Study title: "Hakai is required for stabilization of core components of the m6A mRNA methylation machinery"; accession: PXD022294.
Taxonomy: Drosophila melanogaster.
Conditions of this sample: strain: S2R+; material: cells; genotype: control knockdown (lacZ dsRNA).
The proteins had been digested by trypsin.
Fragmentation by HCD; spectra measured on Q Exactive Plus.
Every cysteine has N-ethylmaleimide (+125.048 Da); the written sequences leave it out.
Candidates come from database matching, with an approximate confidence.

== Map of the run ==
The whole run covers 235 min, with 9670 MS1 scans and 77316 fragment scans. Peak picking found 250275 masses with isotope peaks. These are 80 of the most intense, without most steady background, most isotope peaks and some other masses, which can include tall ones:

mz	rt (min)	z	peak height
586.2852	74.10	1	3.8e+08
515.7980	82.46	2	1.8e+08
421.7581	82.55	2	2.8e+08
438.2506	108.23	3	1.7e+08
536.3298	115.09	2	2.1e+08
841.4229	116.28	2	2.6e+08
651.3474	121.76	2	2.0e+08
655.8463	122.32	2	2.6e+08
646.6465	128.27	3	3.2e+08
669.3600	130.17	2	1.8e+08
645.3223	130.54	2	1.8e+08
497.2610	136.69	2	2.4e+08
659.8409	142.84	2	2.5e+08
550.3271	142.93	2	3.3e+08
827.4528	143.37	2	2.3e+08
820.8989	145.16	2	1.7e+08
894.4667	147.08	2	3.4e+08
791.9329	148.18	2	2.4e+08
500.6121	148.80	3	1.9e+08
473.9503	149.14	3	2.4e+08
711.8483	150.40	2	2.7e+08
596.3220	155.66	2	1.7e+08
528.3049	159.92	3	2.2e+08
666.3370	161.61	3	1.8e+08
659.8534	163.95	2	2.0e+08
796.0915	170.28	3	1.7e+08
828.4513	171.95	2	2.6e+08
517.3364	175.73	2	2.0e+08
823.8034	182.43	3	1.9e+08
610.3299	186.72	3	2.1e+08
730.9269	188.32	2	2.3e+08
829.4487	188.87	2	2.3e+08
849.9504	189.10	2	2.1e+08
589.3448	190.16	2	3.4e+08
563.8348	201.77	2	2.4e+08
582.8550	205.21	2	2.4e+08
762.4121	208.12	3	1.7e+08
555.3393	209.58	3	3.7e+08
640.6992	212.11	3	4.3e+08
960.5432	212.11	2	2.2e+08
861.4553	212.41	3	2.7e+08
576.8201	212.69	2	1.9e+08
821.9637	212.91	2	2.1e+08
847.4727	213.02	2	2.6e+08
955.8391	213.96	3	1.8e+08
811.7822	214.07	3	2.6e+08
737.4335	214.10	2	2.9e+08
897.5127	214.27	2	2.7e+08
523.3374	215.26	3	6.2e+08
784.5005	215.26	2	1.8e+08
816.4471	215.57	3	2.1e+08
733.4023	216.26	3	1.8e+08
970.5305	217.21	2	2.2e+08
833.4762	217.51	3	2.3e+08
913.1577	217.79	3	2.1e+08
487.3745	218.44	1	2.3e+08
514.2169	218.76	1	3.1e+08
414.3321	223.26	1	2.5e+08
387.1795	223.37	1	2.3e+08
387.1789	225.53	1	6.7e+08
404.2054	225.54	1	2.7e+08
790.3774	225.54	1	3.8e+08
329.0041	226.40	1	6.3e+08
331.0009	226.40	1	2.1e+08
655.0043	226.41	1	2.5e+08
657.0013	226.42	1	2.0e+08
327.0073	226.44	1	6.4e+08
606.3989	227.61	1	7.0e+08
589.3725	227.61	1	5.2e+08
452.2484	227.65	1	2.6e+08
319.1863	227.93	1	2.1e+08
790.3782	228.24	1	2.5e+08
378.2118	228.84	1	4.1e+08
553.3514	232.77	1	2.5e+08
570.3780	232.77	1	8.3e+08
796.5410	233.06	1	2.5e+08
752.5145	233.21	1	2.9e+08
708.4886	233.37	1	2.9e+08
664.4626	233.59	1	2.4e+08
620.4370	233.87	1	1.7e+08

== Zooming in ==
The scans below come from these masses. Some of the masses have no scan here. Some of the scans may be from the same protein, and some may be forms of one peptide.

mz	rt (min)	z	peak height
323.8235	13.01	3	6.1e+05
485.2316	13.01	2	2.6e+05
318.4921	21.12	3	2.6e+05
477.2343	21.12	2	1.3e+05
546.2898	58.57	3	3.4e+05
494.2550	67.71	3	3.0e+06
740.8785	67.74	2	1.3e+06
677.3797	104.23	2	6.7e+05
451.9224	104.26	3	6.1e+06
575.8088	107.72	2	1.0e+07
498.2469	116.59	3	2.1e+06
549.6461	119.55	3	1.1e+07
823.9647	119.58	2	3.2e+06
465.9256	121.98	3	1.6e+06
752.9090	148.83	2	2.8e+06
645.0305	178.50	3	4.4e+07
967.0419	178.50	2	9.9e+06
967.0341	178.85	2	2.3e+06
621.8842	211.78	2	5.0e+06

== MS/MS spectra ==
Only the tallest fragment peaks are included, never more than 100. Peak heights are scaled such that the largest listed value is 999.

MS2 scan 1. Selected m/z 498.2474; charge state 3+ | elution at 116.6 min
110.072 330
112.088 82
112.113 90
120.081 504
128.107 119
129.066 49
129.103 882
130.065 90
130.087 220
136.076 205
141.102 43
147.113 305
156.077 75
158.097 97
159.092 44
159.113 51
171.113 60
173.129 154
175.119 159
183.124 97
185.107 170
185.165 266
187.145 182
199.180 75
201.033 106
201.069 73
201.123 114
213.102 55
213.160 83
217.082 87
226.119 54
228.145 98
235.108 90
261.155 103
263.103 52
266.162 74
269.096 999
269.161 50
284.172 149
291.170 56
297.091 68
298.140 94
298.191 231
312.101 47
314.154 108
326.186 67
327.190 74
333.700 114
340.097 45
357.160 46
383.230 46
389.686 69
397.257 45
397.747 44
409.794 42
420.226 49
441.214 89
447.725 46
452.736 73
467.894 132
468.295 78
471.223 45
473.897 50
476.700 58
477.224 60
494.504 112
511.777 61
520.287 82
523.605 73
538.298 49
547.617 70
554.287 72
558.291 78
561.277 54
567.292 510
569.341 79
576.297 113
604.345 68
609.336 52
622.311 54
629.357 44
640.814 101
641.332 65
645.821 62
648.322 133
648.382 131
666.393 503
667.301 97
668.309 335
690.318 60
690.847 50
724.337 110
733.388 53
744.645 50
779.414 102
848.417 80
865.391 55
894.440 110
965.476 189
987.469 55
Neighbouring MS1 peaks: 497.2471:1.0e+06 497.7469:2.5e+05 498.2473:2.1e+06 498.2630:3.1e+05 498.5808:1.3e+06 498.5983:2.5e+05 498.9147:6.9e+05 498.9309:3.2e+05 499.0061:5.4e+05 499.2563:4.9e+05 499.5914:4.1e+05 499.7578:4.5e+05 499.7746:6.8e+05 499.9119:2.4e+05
Plausible peptides:
#1 CIECKPTALHK (confidence 99%)
What each peak is: {"imm. H": 110.072, "y1-H2O": 129.103, "y1-NH3": 130.087, "y1": 147.113, "a1": 201.069, "y2-H2O": 266.162, "y2": 284.172, "a2": 314.154, "y6++": 333.700, "int. PTAL": 383.230, "y3": 397.257, "y7++": 397.747, "y4": 468.295, "y8++": 511.777, "int. PTALH": 520.287, "y9-H2O++": 567.292, "y5": 569.341, "y9++": 576.297, "y6-H2O": 648.382, "y6": 666.393}

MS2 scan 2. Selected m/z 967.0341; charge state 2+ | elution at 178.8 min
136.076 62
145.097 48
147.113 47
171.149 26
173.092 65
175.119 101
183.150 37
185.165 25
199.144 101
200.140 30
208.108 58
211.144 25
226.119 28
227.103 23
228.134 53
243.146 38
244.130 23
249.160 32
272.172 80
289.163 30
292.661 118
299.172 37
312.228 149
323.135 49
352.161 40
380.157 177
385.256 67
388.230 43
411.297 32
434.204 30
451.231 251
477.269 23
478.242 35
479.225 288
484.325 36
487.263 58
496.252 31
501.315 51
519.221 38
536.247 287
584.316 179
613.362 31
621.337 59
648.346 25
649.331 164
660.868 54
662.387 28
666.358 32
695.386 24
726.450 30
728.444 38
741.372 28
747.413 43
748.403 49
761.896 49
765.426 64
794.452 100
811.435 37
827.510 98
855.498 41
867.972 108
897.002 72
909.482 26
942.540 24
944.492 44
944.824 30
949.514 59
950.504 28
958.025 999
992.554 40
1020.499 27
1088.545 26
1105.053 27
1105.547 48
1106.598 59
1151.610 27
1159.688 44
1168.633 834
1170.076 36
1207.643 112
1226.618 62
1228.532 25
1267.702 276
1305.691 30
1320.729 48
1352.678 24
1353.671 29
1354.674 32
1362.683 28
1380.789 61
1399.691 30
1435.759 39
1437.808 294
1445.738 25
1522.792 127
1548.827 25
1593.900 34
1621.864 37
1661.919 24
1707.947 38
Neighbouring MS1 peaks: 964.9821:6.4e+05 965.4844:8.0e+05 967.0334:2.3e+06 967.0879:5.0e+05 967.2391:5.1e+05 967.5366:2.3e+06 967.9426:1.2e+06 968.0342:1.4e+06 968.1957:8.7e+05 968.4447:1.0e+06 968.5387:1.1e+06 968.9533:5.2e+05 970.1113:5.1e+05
Plausible peptides:
#1 VVLVSDLTNHELEVLPR (confidence 90%)
What each peak is: {"a2": 171.149, "y1": 175.119, "b2": 199.144, "y2": 272.172, "b3": 312.228, "y3": 385.256, "b4": 411.297, "y4": 484.325, "b6": 613.362, "b12++": 660.868, "b7": 726.450, "y13++": 761.896, "y14++": 811.435, "y7": 855.498, "y15++": 867.972, "y8": 992.554, "y9": 1106.598, "b11": 1207.643, "b12": 1320.729, "y12": 1435.759, "y13": 1522.792, "b14": 1548.827, "y14": 1621.864, "b15": 1661.919}
Probably mixed in: QPNGVGIVPEDVNIIVNR, charge 2, m/z 967.03; its peaks: b2 226.119, y2 289.163, y3 388.230, b5 496.252, y4 501.315, b7 666.358, y6 728.444, b8 765.426, y7 827.510, y8 942.540, y10 1168.633, y11 1267.702, y12 1380.789, y13 1437.808, y15 1593.900, y16 1707.947

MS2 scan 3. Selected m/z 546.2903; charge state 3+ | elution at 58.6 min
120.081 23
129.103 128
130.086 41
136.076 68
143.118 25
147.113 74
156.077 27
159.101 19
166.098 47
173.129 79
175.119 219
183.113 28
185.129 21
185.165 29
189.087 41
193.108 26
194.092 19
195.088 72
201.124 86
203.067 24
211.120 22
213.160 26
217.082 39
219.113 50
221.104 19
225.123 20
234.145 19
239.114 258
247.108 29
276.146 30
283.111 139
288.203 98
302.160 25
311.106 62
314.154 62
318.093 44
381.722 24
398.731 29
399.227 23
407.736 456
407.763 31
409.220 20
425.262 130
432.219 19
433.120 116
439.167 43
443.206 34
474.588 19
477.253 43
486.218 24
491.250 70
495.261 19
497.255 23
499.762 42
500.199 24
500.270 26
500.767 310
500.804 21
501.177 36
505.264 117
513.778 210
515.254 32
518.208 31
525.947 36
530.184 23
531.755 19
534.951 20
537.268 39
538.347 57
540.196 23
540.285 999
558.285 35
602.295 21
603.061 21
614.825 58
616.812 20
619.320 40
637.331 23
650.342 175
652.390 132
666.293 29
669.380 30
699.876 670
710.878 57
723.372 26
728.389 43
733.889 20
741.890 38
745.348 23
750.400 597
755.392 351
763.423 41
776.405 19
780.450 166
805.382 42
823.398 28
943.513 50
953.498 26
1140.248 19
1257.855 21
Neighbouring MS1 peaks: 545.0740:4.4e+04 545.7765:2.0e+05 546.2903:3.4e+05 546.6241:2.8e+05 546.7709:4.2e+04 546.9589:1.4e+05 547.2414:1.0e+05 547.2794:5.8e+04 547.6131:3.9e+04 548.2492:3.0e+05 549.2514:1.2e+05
Plausible peptides:
#1 HTVALDADQNQIRR (confidence 99%)
What each peak is: {"int. TV-CO": 173.129, "y1": 175.119, "int. TV-H2O": 183.113, "int. AL": 185.129, "int. TV": 201.124, "a2": 211.120, "b2-H2O": 221.104, "b2": 239.114, "y6-NH3++": 399.227, "y6++": 407.736, "b4": 409.220, "y8++": 500.767, "precursor-H2O+++": 540.285, "y9++": 558.285, "y10++": 614.825, "b6-H2O": 619.320, "b6": 637.331, "y11++": 650.342, "y5-NH3": 669.380, "y12++": 699.876, "y13-NH3++": 741.890, "y13++": 750.400, "b8-H2O": 805.382, "b8": 823.398}

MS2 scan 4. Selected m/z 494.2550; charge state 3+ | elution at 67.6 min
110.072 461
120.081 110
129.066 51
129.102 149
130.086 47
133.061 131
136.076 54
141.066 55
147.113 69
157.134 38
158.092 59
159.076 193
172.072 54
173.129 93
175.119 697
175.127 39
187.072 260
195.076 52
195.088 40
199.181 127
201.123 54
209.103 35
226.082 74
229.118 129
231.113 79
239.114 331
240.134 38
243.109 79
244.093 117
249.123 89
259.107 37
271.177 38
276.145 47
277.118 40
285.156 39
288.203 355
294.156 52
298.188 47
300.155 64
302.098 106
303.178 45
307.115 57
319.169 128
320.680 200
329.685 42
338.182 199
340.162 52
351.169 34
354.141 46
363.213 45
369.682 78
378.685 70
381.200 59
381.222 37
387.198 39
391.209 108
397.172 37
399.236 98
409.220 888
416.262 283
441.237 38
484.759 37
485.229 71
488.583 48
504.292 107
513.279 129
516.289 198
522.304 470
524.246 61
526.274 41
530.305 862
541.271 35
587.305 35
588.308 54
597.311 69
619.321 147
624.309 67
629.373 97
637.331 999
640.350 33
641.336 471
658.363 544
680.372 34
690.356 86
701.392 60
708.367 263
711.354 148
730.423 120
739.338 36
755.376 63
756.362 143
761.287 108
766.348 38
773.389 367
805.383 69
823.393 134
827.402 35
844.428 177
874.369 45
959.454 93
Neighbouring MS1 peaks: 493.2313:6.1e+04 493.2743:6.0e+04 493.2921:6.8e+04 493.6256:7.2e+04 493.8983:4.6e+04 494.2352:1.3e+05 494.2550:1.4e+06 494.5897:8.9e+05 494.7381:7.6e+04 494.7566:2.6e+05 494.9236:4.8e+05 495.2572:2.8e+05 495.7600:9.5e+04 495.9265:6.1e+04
Against scan 3, this peptide measures about 156.11 Da lighter. Recurring here: that scan's b2, b4, b6, b8 and y1. Shifted by that mass, divided by the ion's charge: that scan's y6++ to 329.685 (y5++ here).
Plausible peptides:
#1 HTVALDADQNQIR (confidence 99%)
What each peak is: {"imm. H": 110.072, "y1-NH3": 158.092, "int. DA-CO": 159.076, "int. TV-CO": 173.129, "y1": 175.119, "int. DA": 187.072, "int. TV": 201.123, "int. LD": 229.118, "b2": 239.114, "int. QN": 243.109, "int. DQ": 244.093, "y2-NH3": 271.177, "y2": 288.203, "int. ALD": 300.155, "int. DAD": 302.098, "b6++": 319.169, "y5++": 329.685, "b3": 338.182, "y6-NH3++": 378.685, "a4": 381.222, "y6++": 387.198, "b4-H2O": 391.209, "y3-NH3": 399.236, "b4": 409.220, "y3": 416.262, "precursor-NH3+++": 488.583, "b5-H2O": 504.292, "y4-NH3": 513.279, "b5": 522.304, "b10-H2O++": 524.246, "y4": 530.305, "b6-H2O": 619.321, "b6": 637.331, "y5-NH3": 641.336, "y5": 658.363, "a7": 680.372, "b7-H2O": 690.356, "b7": 708.367, "y6-H2O": 755.376, "y6-NH3": 756.362, "y6": 773.389, "b8-H2O": 805.383, "b8": 823.393, "y7-NH3": 827.402, "y7": 844.428, "y8": 959.454}

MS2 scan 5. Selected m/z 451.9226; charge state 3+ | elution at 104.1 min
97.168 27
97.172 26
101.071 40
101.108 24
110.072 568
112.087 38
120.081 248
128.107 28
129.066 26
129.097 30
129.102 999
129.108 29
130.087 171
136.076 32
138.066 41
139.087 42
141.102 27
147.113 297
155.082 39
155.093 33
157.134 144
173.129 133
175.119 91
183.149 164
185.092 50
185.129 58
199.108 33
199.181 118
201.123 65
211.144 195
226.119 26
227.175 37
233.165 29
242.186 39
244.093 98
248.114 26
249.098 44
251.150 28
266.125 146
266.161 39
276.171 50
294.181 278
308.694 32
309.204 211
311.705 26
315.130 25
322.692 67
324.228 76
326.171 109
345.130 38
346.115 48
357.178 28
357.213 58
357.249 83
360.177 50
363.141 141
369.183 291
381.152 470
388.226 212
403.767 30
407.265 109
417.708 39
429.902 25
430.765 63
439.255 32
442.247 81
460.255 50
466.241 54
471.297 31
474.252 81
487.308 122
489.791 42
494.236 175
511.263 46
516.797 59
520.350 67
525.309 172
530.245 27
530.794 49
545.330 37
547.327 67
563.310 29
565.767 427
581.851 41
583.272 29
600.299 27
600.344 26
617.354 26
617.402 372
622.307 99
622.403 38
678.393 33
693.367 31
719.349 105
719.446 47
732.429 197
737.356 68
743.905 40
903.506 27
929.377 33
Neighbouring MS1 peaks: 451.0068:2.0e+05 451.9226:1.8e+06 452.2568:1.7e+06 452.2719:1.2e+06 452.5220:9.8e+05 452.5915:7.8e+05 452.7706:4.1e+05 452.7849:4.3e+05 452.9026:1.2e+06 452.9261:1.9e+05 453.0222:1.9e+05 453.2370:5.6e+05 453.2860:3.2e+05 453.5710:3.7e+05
Plausible peptides:
#1 HQDLKDPLIFK (confidence 99%)
What each peak is: {"imm. Q": 101.071, "imm. K": 101.108, "imm. H": 110.072, "imm. F": 120.081, "y1-H2O": 129.102, "y1-NH3": 130.087, "y1": 147.113, "int. PL-CO": 183.149, "int. LI-CO": 199.181, "int. PL": 211.144, "int. LI": 227.175, "int. LK": 242.186, "int. QD": 244.093, "b2-H2O": 248.114, "b2-NH3": 249.098, "b2": 266.125, "y2-H2O": 276.171, "y2": 294.181, "y5++": 309.204, "int. PLI": 324.228, "int. DPL": 326.171, "int. QDL": 357.178, "int. DLK": 357.213, "b6-H2O++": 360.177, "b3-H2O": 363.141, "b6++": 369.183, "b3": 381.152, "y3": 407.265, "b7++": 417.708, "y7++": 430.765, "int. DPLI": 439.255, "a4": 466.241, "int. PLIF": 471.297, "b8++": 474.252, "y8++": 487.308, "b4": 494.236, "y4": 520.350, "b9++": 530.794, "y5": 617.402, "b6-H2O": 719.349, "y6": 732.429, "b6": 737.356}

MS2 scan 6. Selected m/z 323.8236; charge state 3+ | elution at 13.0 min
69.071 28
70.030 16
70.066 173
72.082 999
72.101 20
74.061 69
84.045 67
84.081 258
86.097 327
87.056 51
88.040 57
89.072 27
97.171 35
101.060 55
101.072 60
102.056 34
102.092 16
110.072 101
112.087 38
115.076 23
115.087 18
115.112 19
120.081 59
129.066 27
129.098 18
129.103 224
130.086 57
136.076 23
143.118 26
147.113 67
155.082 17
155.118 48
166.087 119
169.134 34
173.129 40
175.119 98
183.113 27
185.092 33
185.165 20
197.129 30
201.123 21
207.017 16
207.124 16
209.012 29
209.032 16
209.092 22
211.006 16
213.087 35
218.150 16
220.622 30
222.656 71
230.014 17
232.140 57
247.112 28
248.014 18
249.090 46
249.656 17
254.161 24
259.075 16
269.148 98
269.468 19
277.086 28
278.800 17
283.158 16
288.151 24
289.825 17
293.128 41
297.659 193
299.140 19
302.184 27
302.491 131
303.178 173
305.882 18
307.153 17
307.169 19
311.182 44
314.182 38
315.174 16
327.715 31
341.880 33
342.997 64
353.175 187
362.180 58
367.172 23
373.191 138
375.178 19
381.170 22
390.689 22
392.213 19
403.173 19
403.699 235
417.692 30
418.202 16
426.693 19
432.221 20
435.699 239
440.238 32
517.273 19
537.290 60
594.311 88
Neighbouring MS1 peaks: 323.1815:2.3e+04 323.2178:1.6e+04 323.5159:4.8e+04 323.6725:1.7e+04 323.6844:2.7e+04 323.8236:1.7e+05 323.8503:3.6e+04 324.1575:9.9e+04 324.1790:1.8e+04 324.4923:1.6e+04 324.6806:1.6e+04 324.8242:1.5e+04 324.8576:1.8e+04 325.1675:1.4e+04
Plausible peptides:
#1 VM[Oxidation]EGPHAGR (confidence 99%)
What each peak is: {"imm. P": 70.066, "imm. V": 72.082, "imm. E-H2O": 84.045, "int. AG-CO": 101.072, "imm. E": 102.056, "imm. H": 110.072, "imm. R-NH3": 112.087, "int. AG": 129.066, "int. GP": 155.082, "y1": 175.119, "b2-CH4SO": 183.113, "y4++": 220.622, "y2": 232.140, "b2": 247.112, "int. M[Oxidation]E-CO": 249.090, "int. M[Oxidation]E-H2O": 259.075, "y5++": 269.148, "int. M[Oxidation]E": 277.086, "y6++": 297.659, "precursor-CH4SO+++": 302.491, "y3": 303.178, "y7-H2O++": 353.175, "y7++": 362.180, "y8-CH4SO++": 403.699, "y8-H2O++": 426.693, "y8++": 435.699, "y4": 440.238, "y5": 537.290, "y6": 594.311}

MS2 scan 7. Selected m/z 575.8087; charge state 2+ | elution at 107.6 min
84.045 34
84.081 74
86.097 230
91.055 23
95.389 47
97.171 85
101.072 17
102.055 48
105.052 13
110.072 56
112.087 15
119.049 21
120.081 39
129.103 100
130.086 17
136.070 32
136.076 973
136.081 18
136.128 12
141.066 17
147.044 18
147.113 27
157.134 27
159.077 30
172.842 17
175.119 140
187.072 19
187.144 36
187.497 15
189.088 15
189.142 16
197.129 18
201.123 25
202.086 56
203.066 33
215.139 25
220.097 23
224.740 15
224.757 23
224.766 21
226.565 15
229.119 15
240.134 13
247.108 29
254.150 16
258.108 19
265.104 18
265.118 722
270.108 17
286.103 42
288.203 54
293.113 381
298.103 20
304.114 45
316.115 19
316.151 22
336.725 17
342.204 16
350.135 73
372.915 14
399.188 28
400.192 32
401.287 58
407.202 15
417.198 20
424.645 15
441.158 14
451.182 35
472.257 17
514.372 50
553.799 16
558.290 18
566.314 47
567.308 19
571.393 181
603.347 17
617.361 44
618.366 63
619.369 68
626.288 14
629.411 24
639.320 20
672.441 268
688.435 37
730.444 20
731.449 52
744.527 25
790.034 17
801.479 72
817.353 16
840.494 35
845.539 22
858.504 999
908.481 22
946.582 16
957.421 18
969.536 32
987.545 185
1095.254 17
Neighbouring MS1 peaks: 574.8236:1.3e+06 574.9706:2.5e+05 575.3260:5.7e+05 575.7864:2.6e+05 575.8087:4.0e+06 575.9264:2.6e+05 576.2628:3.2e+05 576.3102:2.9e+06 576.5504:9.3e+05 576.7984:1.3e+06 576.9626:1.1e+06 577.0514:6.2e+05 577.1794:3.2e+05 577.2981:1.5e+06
Plausible peptides:
#1 YEGETGLIIR (confidence 99%)
What each peak is: {"imm. E-H2O": 84.045, "imm. L/I": 86.097, "imm. E": 102.055, "imm. R-NH3": 112.087, "imm. Y": 136.076, "int. TG-H2O": 141.066, "int. TG": 159.077, "y1": 175.119, "int. EG": 187.072, "a2": 265.118, "y2": 288.203, "b2": 293.113, "int. EGE-H2O": 298.103, "int. EGE": 316.115, "y6++": 336.725, "b3": 350.135, "y3": 401.287, "y4": 514.372, "y5": 571.393, "y6": 672.441, "y7": 801.479, "y8-H2O": 840.494, "y8": 858.504, "y9-H2O": 969.536, "y9": 987.545}

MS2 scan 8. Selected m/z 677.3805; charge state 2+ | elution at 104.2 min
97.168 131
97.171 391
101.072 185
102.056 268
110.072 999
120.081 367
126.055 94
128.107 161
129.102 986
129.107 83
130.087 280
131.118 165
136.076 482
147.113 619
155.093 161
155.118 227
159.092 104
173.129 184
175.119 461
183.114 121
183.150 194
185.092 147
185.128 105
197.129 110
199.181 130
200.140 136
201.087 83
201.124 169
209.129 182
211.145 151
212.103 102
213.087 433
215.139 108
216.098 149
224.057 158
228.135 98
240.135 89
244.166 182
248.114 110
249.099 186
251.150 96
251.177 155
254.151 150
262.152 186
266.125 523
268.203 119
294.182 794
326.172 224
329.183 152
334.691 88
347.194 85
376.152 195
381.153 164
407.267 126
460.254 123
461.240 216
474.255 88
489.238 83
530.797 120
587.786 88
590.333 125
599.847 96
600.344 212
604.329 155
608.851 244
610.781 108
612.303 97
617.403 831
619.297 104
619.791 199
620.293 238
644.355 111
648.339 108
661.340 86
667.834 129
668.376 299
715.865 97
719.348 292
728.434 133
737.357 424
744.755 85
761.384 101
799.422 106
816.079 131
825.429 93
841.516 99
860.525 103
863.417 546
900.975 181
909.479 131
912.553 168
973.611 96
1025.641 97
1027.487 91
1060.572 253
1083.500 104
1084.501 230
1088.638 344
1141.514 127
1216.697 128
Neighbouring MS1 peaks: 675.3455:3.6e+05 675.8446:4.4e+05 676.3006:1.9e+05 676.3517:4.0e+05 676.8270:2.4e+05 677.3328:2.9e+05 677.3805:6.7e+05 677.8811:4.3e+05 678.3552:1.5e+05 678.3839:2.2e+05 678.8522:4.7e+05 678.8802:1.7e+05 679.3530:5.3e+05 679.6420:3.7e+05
The same neutral mass as scan 5, in a different charge state and at about the same time. Shared peaks include that scan's b3, b6, b8++, b9++, y1, y2, y3 and y5.
Plausible peptides:
#1 HQDLKDPLIFK (confidence 99%)
What each peak is: {"imm. Q": 101.072, "imm. H": 110.072, "imm. F": 120.081, "y1-H2O": 129.102, "y1-NH3": 130.087, "y1": 147.113, "b2-H2O": 248.114, "b2-NH3": 249.099, "b2": 266.125, "y2": 294.182, "b3": 381.153, "y3": 407.267, "b8++": 474.255, "b9++": 530.797, "y10-H2O++": 599.847, "y10-NH3++": 600.344, "b10++": 604.329, "y10++": 608.851, "y5": 617.403, "precursor-H2O++": 668.376, "b6-H2O": 719.348, "b6": 737.357, "y7": 860.525, "y8": 973.611, "b9": 1060.572, "y9": 1088.638, "y10": 1216.697}
Probably mixed in: LPDYPTEEIM[Oxidation]K, charge 2, m/z 676.32; its peaks: b2 211.145, b3 326.172, b4 489.238, y7 863.417, y9 1141.514

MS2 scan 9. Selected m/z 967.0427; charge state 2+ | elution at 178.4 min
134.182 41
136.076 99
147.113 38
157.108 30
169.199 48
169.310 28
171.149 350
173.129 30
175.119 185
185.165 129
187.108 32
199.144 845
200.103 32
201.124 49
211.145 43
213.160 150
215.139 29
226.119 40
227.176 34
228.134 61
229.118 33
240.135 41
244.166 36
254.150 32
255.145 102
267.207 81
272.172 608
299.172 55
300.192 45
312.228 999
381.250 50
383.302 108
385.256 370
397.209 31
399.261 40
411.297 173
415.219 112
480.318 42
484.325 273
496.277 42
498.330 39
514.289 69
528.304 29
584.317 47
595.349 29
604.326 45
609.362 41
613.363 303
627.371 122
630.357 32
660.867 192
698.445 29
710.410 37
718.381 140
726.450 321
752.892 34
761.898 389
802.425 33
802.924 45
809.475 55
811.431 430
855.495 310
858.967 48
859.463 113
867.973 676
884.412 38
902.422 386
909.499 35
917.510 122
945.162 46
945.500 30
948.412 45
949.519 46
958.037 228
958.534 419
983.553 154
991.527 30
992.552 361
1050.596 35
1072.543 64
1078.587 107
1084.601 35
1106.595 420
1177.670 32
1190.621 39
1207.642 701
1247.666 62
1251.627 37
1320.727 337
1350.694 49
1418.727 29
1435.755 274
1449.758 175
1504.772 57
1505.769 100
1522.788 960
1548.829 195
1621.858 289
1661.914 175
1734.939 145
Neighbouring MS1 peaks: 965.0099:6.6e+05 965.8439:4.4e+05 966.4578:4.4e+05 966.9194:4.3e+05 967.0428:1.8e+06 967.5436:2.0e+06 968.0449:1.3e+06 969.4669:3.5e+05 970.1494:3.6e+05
The same precursor as scan 2 and at about the same time. Recurring here: scan 2's y8, y9, y12, y13, y13++, y14, y14++ and y15++.
Plausible peptides:
#1 VVLVSDLTNHELEVLPR (confidence 99%)
What each peak is: {"y1-H2O": 157.108, "a2": 171.149, "y1": 175.119, "int. VL-CO": 185.165, "int. VS": 187.108, "b2": 199.144, "int. DL-CO": 201.124, "int. LP": 211.145, "int. VL": 213.160, "int. LT": 215.139, "int. DL": 229.118, "y2-NH3": 255.145, "y2": 272.172, "int. LVS": 300.192, "b3": 312.228, "a4": 383.302, "y3": 385.256, "int. VLVS": 399.261, "b4": 411.297, "int. LVSD": 415.219, "b5-H2O": 480.318, "y4": 484.325, "b5": 498.330, "b6-H2O": 595.349, "b11++": 604.326, "b12++": 660.867, "y12++": 718.381, "y13-H2O++": 752.892, "y13++": 761.898, "y14-H2O++": 802.425, "y14-NH3++": 802.924, "b8-H2O": 809.475, "y14++": 811.431, "y7": 855.495, "y15-H2O++": 858.967, "y15-NH3++": 859.463, "y15++": 867.973, "y16++": 917.510, "precursor-H2O++": 958.037, "precursor-NH3++": 958.534, "y8": 992.552, "a10": 1050.596, "b10": 1078.587, "y9": 1106.595, "b11": 1207.642, "b12": 1320.727, "y12-NH3": 1418.727, "y12": 1435.755, "b13": 1449.758, "y13-H2O": 1504.772, "y13-NH3": 1505.769, "y13": 1522.788, "b14": 1548.829, "y14": 1621.858, "b15": 1661.914, "y15": 1734.939}

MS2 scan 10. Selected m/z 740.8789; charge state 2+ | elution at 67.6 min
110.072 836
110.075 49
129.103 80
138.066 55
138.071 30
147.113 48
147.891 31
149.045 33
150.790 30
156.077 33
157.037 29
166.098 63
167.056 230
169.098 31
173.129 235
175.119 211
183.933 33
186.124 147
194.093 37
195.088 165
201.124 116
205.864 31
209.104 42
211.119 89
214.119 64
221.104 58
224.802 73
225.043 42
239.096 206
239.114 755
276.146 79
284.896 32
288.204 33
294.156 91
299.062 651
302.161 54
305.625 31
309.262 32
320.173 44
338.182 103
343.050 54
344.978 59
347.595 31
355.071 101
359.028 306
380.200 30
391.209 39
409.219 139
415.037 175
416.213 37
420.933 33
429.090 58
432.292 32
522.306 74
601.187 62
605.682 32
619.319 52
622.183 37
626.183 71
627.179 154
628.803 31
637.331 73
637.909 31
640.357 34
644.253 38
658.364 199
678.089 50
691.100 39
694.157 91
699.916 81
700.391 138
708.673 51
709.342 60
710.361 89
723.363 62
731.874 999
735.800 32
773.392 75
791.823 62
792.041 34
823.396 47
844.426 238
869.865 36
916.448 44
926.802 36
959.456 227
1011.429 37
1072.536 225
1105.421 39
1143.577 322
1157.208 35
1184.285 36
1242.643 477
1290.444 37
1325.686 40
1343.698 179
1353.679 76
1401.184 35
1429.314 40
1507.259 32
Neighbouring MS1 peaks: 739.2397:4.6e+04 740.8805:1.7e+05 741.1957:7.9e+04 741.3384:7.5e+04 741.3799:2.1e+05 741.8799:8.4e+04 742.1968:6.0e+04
The same neutral mass as scan 4, in a different charge state and at about the same time. The peaks in common include that scan's b6, b8, y1, y2, y5, y6, y7 and y8.
Plausible peptides:
#1 HTVALDADQNQIR (confidence 99%)
What each peak is: {"imm. H": 110.072, "int. TV-CO": 173.129, "y1": 175.119, "int. TV": 201.124, "a2": 211.119, "b2-H2O": 221.104, "b2": 239.114, "y2": 288.204, "b3-H2O": 320.173, "b3": 338.182, "b4-H2O": 391.209, "b4": 409.219, "b5": 522.306, "b6-H2O": 619.319, "b6": 637.331, "y5": 658.364, "precursor-H2O++": 731.874, "y6": 773.392, "b8": 823.396, "y7": 844.426, "y8": 959.456, "y9": 1072.536, "y10": 1143.577, "y11": 1242.643, "y12-H2O": 1325.686, "y12": 1343.698}

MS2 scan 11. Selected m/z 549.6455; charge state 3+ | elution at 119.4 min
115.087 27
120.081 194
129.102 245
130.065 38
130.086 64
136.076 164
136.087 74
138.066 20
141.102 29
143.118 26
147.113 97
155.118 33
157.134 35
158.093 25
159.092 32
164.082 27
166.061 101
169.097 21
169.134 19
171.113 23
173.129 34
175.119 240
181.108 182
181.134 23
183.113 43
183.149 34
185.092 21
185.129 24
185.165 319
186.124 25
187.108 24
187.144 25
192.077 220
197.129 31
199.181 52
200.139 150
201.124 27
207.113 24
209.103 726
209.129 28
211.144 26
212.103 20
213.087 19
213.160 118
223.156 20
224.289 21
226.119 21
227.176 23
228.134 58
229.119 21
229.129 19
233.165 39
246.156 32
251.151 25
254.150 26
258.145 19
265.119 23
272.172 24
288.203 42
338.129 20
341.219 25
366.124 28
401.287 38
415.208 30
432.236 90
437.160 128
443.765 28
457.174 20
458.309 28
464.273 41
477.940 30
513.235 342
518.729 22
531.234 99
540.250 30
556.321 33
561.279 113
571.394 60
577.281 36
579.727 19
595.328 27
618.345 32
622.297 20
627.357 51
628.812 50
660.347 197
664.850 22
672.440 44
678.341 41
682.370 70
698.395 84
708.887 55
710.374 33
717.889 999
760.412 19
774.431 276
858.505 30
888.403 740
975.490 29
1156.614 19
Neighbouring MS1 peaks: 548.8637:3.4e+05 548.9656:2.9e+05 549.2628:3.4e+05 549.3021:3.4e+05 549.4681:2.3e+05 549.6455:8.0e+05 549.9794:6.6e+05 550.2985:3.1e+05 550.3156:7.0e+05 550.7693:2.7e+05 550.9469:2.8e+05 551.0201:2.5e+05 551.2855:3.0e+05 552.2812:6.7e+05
Against scan 7, this peptide measures about 496.31 Da heavier. Shared peaks include that scan's y1, y2, y3, y5, y6 and y8.
Plausible peptides:
#1 VLAGRYEGETGLIIR (confidence 99%)
What each peak is: {"imm. Y": 136.076, "y1-NH3": 158.093, "y1": 175.119, "a2": 185.165, "b2": 213.160, "y2": 288.203, "b4": 341.219, "y3": 401.287, "y5": 571.394, "y6": 672.440, "y12++": 682.370, "y13-H2O++": 708.887, "y13++": 717.889, "y14++": 774.431, "y8": 858.505, "b9": 975.490}

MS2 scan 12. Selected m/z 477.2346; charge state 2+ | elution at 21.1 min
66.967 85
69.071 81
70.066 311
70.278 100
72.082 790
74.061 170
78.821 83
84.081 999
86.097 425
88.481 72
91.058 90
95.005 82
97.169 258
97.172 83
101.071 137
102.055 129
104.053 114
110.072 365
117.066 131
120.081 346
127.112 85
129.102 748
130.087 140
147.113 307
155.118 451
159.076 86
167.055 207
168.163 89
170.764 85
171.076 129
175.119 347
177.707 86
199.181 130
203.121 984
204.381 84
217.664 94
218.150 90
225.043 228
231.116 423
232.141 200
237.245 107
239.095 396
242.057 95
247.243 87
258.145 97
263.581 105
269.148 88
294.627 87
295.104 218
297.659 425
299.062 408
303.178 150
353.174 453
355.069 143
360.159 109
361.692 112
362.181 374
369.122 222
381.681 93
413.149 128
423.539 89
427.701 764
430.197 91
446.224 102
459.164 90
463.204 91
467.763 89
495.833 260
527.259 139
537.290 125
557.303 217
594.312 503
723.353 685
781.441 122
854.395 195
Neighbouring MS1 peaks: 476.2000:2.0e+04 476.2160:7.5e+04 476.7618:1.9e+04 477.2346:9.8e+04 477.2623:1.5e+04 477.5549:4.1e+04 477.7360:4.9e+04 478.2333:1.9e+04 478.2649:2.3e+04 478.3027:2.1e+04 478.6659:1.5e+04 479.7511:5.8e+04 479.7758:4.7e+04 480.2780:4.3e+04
Relative to scan 6, this peptide measures about 15.99 Da lighter. Shared peaks include scan 6's y1, y2, y3, y5, y5++, y6, y6++ and y7++. Moved by the same mass, divided by the ion's charge: that scan's b2 to 231.116, y8++ to 427.701.
Plausible peptides:
#1 VMEGPHAGR (confidence 99%)
What each peak is: {"imm. P": 70.066, "imm. V": 72.082, "imm. E": 102.055, "imm. M": 104.053, "imm. H": 110.072, "y1": 175.119, "a2": 203.121, "b2": 231.116, "y2": 232.141, "y5++": 269.148, "y6++": 297.659, "y3": 303.178, "y7-H2O++": 353.174, "b3": 360.159, "y7++": 362.181, "y8++": 427.701, "y5": 537.290, "y6": 594.312, "y7": 723.353, "y8": 854.395}

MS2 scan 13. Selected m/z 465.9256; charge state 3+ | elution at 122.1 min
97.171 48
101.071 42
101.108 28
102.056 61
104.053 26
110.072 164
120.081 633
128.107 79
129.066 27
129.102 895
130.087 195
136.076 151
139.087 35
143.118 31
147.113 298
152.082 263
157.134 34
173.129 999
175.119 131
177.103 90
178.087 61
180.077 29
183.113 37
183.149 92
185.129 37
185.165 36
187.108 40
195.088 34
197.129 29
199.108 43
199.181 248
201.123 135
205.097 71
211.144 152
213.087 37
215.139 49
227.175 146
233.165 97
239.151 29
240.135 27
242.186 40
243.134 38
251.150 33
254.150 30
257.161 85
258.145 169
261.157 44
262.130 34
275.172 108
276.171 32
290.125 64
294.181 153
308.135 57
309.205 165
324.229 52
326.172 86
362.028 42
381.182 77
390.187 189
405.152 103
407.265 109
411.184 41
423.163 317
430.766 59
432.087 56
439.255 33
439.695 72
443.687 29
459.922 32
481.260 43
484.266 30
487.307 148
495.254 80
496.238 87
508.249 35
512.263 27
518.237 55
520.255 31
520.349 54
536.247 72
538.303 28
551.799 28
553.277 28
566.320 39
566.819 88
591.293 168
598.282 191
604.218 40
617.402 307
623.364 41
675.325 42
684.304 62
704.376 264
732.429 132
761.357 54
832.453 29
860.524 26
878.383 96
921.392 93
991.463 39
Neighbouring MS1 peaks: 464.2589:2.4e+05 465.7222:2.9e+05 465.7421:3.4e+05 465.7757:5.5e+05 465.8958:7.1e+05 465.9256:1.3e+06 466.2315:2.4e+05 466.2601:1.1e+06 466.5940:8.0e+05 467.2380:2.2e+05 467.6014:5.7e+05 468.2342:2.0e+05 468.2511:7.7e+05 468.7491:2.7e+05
Compared with scan 8, the neutral mass is about 42.01 Da heavier. Shared peaks include scan 8's y1, y2, y3, y5 and y7. Moved by the same mass, divided by the ion's charge: scan 8's b2 to 308.135, b3 to 423.163, b8++ to 495.254, b9++ to 551.799.
Plausible peptides:
#1 [Acetyl]-HQDLKDPLIFK (confidence 90%)
What each peak is: {"imm. Q": 101.071, "imm. K": 101.108, "imm. H": 110.072, "imm. F": 120.081, "y1-H2O": 129.102, "y1-NH3": 130.087, "y1": 147.113, "a1": 152.082, "b1": 180.077, "y2-H2O": 276.171, "b2-H2O": 290.125, "y2": 294.181, "b2": 308.135, "y5++": 309.205, "int. PLI": 324.229, "int. DPL": 326.172, "b6-H2O++": 381.182, "b6++": 390.187, "b3-H2O": 405.152, "y3": 407.265, "b3": 423.163, "y7++": 430.766, "int. DPLI": 439.255, "precursor-H2O+++": 459.922, "y8++": 487.307, "b8++": 495.254, "a4": 508.249, "b4-H2O": 518.237, "y4": 520.349, "b4": 536.247, "b9++": 551.799, "y5": 617.402, "y6": 732.429, "b6-H2O": 761.357, "y7": 860.524}

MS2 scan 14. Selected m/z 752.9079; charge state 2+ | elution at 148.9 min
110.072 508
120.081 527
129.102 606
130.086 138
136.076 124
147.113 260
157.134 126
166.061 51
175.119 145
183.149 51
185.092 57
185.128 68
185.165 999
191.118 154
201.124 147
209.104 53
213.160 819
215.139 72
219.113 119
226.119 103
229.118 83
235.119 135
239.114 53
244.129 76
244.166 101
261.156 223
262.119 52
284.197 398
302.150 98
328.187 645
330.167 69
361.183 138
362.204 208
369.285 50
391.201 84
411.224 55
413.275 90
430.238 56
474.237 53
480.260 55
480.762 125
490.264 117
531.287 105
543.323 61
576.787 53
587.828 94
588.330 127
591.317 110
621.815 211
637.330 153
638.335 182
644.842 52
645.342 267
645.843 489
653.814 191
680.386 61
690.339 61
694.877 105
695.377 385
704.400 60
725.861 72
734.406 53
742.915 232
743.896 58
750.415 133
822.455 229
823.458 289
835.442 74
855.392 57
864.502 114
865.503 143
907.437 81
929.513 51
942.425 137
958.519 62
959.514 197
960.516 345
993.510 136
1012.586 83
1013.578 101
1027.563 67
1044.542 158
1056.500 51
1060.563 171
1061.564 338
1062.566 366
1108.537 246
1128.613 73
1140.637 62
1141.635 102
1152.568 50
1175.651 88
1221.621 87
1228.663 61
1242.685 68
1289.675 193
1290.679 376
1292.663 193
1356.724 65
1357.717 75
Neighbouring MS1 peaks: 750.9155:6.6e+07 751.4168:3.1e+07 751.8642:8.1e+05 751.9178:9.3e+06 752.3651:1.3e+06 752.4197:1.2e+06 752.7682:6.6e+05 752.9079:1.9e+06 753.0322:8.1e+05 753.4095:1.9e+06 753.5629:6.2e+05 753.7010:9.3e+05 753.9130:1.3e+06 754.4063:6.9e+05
Plausible peptides:
#1 IVAIDGTMITVM[Oxidation]PK (confidence 99%)
What each peak is: {"y1-H2O": 129.102, "y1-NH3": 130.086, "y1": 147.113, "a2": 185.165, "b2": 213.160, "y2": 244.166, "b3": 284.197, "y3": 391.201, "y5": 591.317, "y6": 704.400, "y7": 835.442, "y9-CH4SO": 929.513, "y9": 993.510, "y10-CH4SO": 1044.542, "y10": 1108.537, "y11": 1221.621, "y12-CH4SO": 1228.663, "y12": 1292.663}

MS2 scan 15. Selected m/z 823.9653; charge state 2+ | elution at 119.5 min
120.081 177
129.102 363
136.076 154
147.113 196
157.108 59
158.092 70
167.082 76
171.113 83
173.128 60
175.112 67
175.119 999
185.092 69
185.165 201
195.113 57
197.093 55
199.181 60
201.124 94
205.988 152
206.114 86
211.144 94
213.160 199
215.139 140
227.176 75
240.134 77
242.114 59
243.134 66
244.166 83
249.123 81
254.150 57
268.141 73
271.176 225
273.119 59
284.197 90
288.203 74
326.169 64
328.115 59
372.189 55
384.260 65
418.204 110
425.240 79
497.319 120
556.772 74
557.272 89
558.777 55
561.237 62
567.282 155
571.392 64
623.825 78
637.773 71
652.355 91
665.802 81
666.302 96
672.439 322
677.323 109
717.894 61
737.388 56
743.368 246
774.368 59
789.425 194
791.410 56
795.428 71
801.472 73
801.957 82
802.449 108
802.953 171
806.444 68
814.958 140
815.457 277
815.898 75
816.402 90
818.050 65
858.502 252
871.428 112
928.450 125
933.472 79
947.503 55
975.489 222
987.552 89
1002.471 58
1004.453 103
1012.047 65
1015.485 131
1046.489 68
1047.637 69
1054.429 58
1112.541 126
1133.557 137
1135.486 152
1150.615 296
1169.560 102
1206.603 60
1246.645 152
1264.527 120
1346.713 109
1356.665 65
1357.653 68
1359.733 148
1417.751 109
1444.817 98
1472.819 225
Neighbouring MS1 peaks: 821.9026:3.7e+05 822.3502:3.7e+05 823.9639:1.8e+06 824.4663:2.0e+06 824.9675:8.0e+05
Same neutral mass as scan 11, in a different charge state and at about the same time. The peaks in common include that scan's b2, b9, y1, y2, y5, y6, y8 and y13++.
Plausible peptides:
#1 VLAGRYEGETGLIIR (confidence 99%)
What each peak is: {"imm. Y": 136.076, "y1-H2O": 157.108, "y1-NH3": 158.092, "int. GL": 171.113, "y1": 175.119, "a2": 185.165, "int. LI-CO": 199.181, "b2": 213.160, "int. LI": 227.176, "y2-NH3": 271.176, "b3": 284.197, "y2": 288.203, "y3-NH3": 384.260, "b5": 497.319, "b11++": 567.282, "y5": 571.392, "b12++": 623.825, "y6": 672.439, "y13++": 717.894, "b7": 789.425, "precursor-H2O++": 814.958, "precursor-NH3++": 815.457, "y8": 858.502, "b9": 975.489, "y9": 987.552, "b11": 1133.557, "y10": 1150.615, "b12": 1246.645, "y12-NH3": 1346.713, "b13": 1359.733, "y13-NH3": 1417.751, "a14": 1444.817, "b14": 1472.819}

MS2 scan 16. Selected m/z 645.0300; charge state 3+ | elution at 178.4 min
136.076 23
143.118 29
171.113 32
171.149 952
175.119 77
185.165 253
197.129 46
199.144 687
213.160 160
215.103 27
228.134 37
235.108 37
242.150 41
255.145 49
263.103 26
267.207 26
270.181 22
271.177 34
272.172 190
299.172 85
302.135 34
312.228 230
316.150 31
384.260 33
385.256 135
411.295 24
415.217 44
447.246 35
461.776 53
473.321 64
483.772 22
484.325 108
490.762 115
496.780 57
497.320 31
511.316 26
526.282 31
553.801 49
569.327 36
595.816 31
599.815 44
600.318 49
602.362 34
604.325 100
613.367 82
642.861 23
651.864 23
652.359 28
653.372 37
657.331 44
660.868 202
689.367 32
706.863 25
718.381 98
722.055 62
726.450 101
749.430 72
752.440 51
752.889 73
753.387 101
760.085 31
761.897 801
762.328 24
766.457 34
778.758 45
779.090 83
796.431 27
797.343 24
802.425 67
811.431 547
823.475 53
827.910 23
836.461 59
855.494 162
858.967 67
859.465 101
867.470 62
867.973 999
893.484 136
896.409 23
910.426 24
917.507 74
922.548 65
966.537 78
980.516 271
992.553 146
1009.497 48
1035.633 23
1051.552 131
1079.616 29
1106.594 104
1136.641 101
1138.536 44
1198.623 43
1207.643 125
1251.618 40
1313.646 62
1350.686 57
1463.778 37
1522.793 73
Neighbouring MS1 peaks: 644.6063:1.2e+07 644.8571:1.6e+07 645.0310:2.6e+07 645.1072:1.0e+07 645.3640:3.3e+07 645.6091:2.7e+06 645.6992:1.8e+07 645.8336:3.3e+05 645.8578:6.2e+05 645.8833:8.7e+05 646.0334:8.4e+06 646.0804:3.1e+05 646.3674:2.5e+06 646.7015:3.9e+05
The same neutral mass as scan 9, in a different charge state and at about the same time. The peaks in common include that scan's y8, y9, y12++, y13, y13++, y14++, y15++ and y16++.
Plausible peptides:
#1 VVLVSDLTNHELEVLPR (confidence 99%)
What each peak is: {"a2": 171.149, "y1": 175.119, "int. VL-CO": 185.165, "b2": 199.144, "int. VL": 213.160, "y2-NH3": 255.145, "y2": 272.172, "int. VSD": 302.135, "b3": 312.228, "int. SDL": 316.150, "y3": 385.256, "b4": 411.295, "int. LVSD": 415.217, "y4": 484.325, "y8++": 496.780, "y9++": 553.801, "b11++": 604.325, "b12++": 660.868, "y12++": 718.381, "y13-H2O++": 752.889, "y13-NH3++": 753.387, "y13++": 761.897, "y14-H2O++": 802.425, "y14++": 811.431, "y7": 855.494, "y15-H2O++": 858.967, "y15-NH3++": 859.465, "y15++": 867.973, "y16++": 917.507, "y8": 992.553, "y9": 1106.594, "b11": 1207.643, "y13": 1522.793}

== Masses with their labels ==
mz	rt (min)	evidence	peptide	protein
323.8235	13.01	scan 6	VM[Oxidation]EGPHAGR	Spt5
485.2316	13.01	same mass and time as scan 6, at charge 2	VM[Oxidation]EGPHAGR	Spt5
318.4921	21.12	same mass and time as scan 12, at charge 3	VMEGPHAGR	Spt5
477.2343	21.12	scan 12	VMEGPHAGR	Spt5
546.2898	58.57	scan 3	HTVALDADQNQIRR	Spt5
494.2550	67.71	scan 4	HTVALDADQNQIR	Spt5
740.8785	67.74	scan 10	HTVALDADQNQIR	Spt5
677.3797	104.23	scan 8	HQDLKDPLIFK	Spt5
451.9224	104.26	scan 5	HQDLKDPLIFK	Spt5
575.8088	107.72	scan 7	YEGETGLIIR	Spt5
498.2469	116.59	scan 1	CIECKPTALHK	Spt5
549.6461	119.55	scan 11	VLAGRYEGETGLIIR	Spt5
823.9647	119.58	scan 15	VLAGRYEGETGLIIR	Spt5
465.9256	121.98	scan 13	[Acetyl]-HQDLKDPLIFK	Spt5
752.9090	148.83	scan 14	IVAIDGTMITVM[Oxidation]PK	Spt5
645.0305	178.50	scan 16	VVLVSDLTNHELEVLPR	Spt5
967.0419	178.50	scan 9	VVLVSDLTNHELEVLPR	Spt5
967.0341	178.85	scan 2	VVLVSDLTNHELEVLPR	Spt5
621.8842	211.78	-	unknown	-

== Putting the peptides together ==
- Scans 1, 2, 3, 4, 5, 6, 7, 8, 9, 10, 11, 12, 13, 14, 15 and 16: 9 peptides of Transcription elongation factor SPT5 (Spt5, Q9V460). These scans cover residues 481-505, 521-535, 541-557, 608-618, 624-637 and 643-651 of its 1078 residues.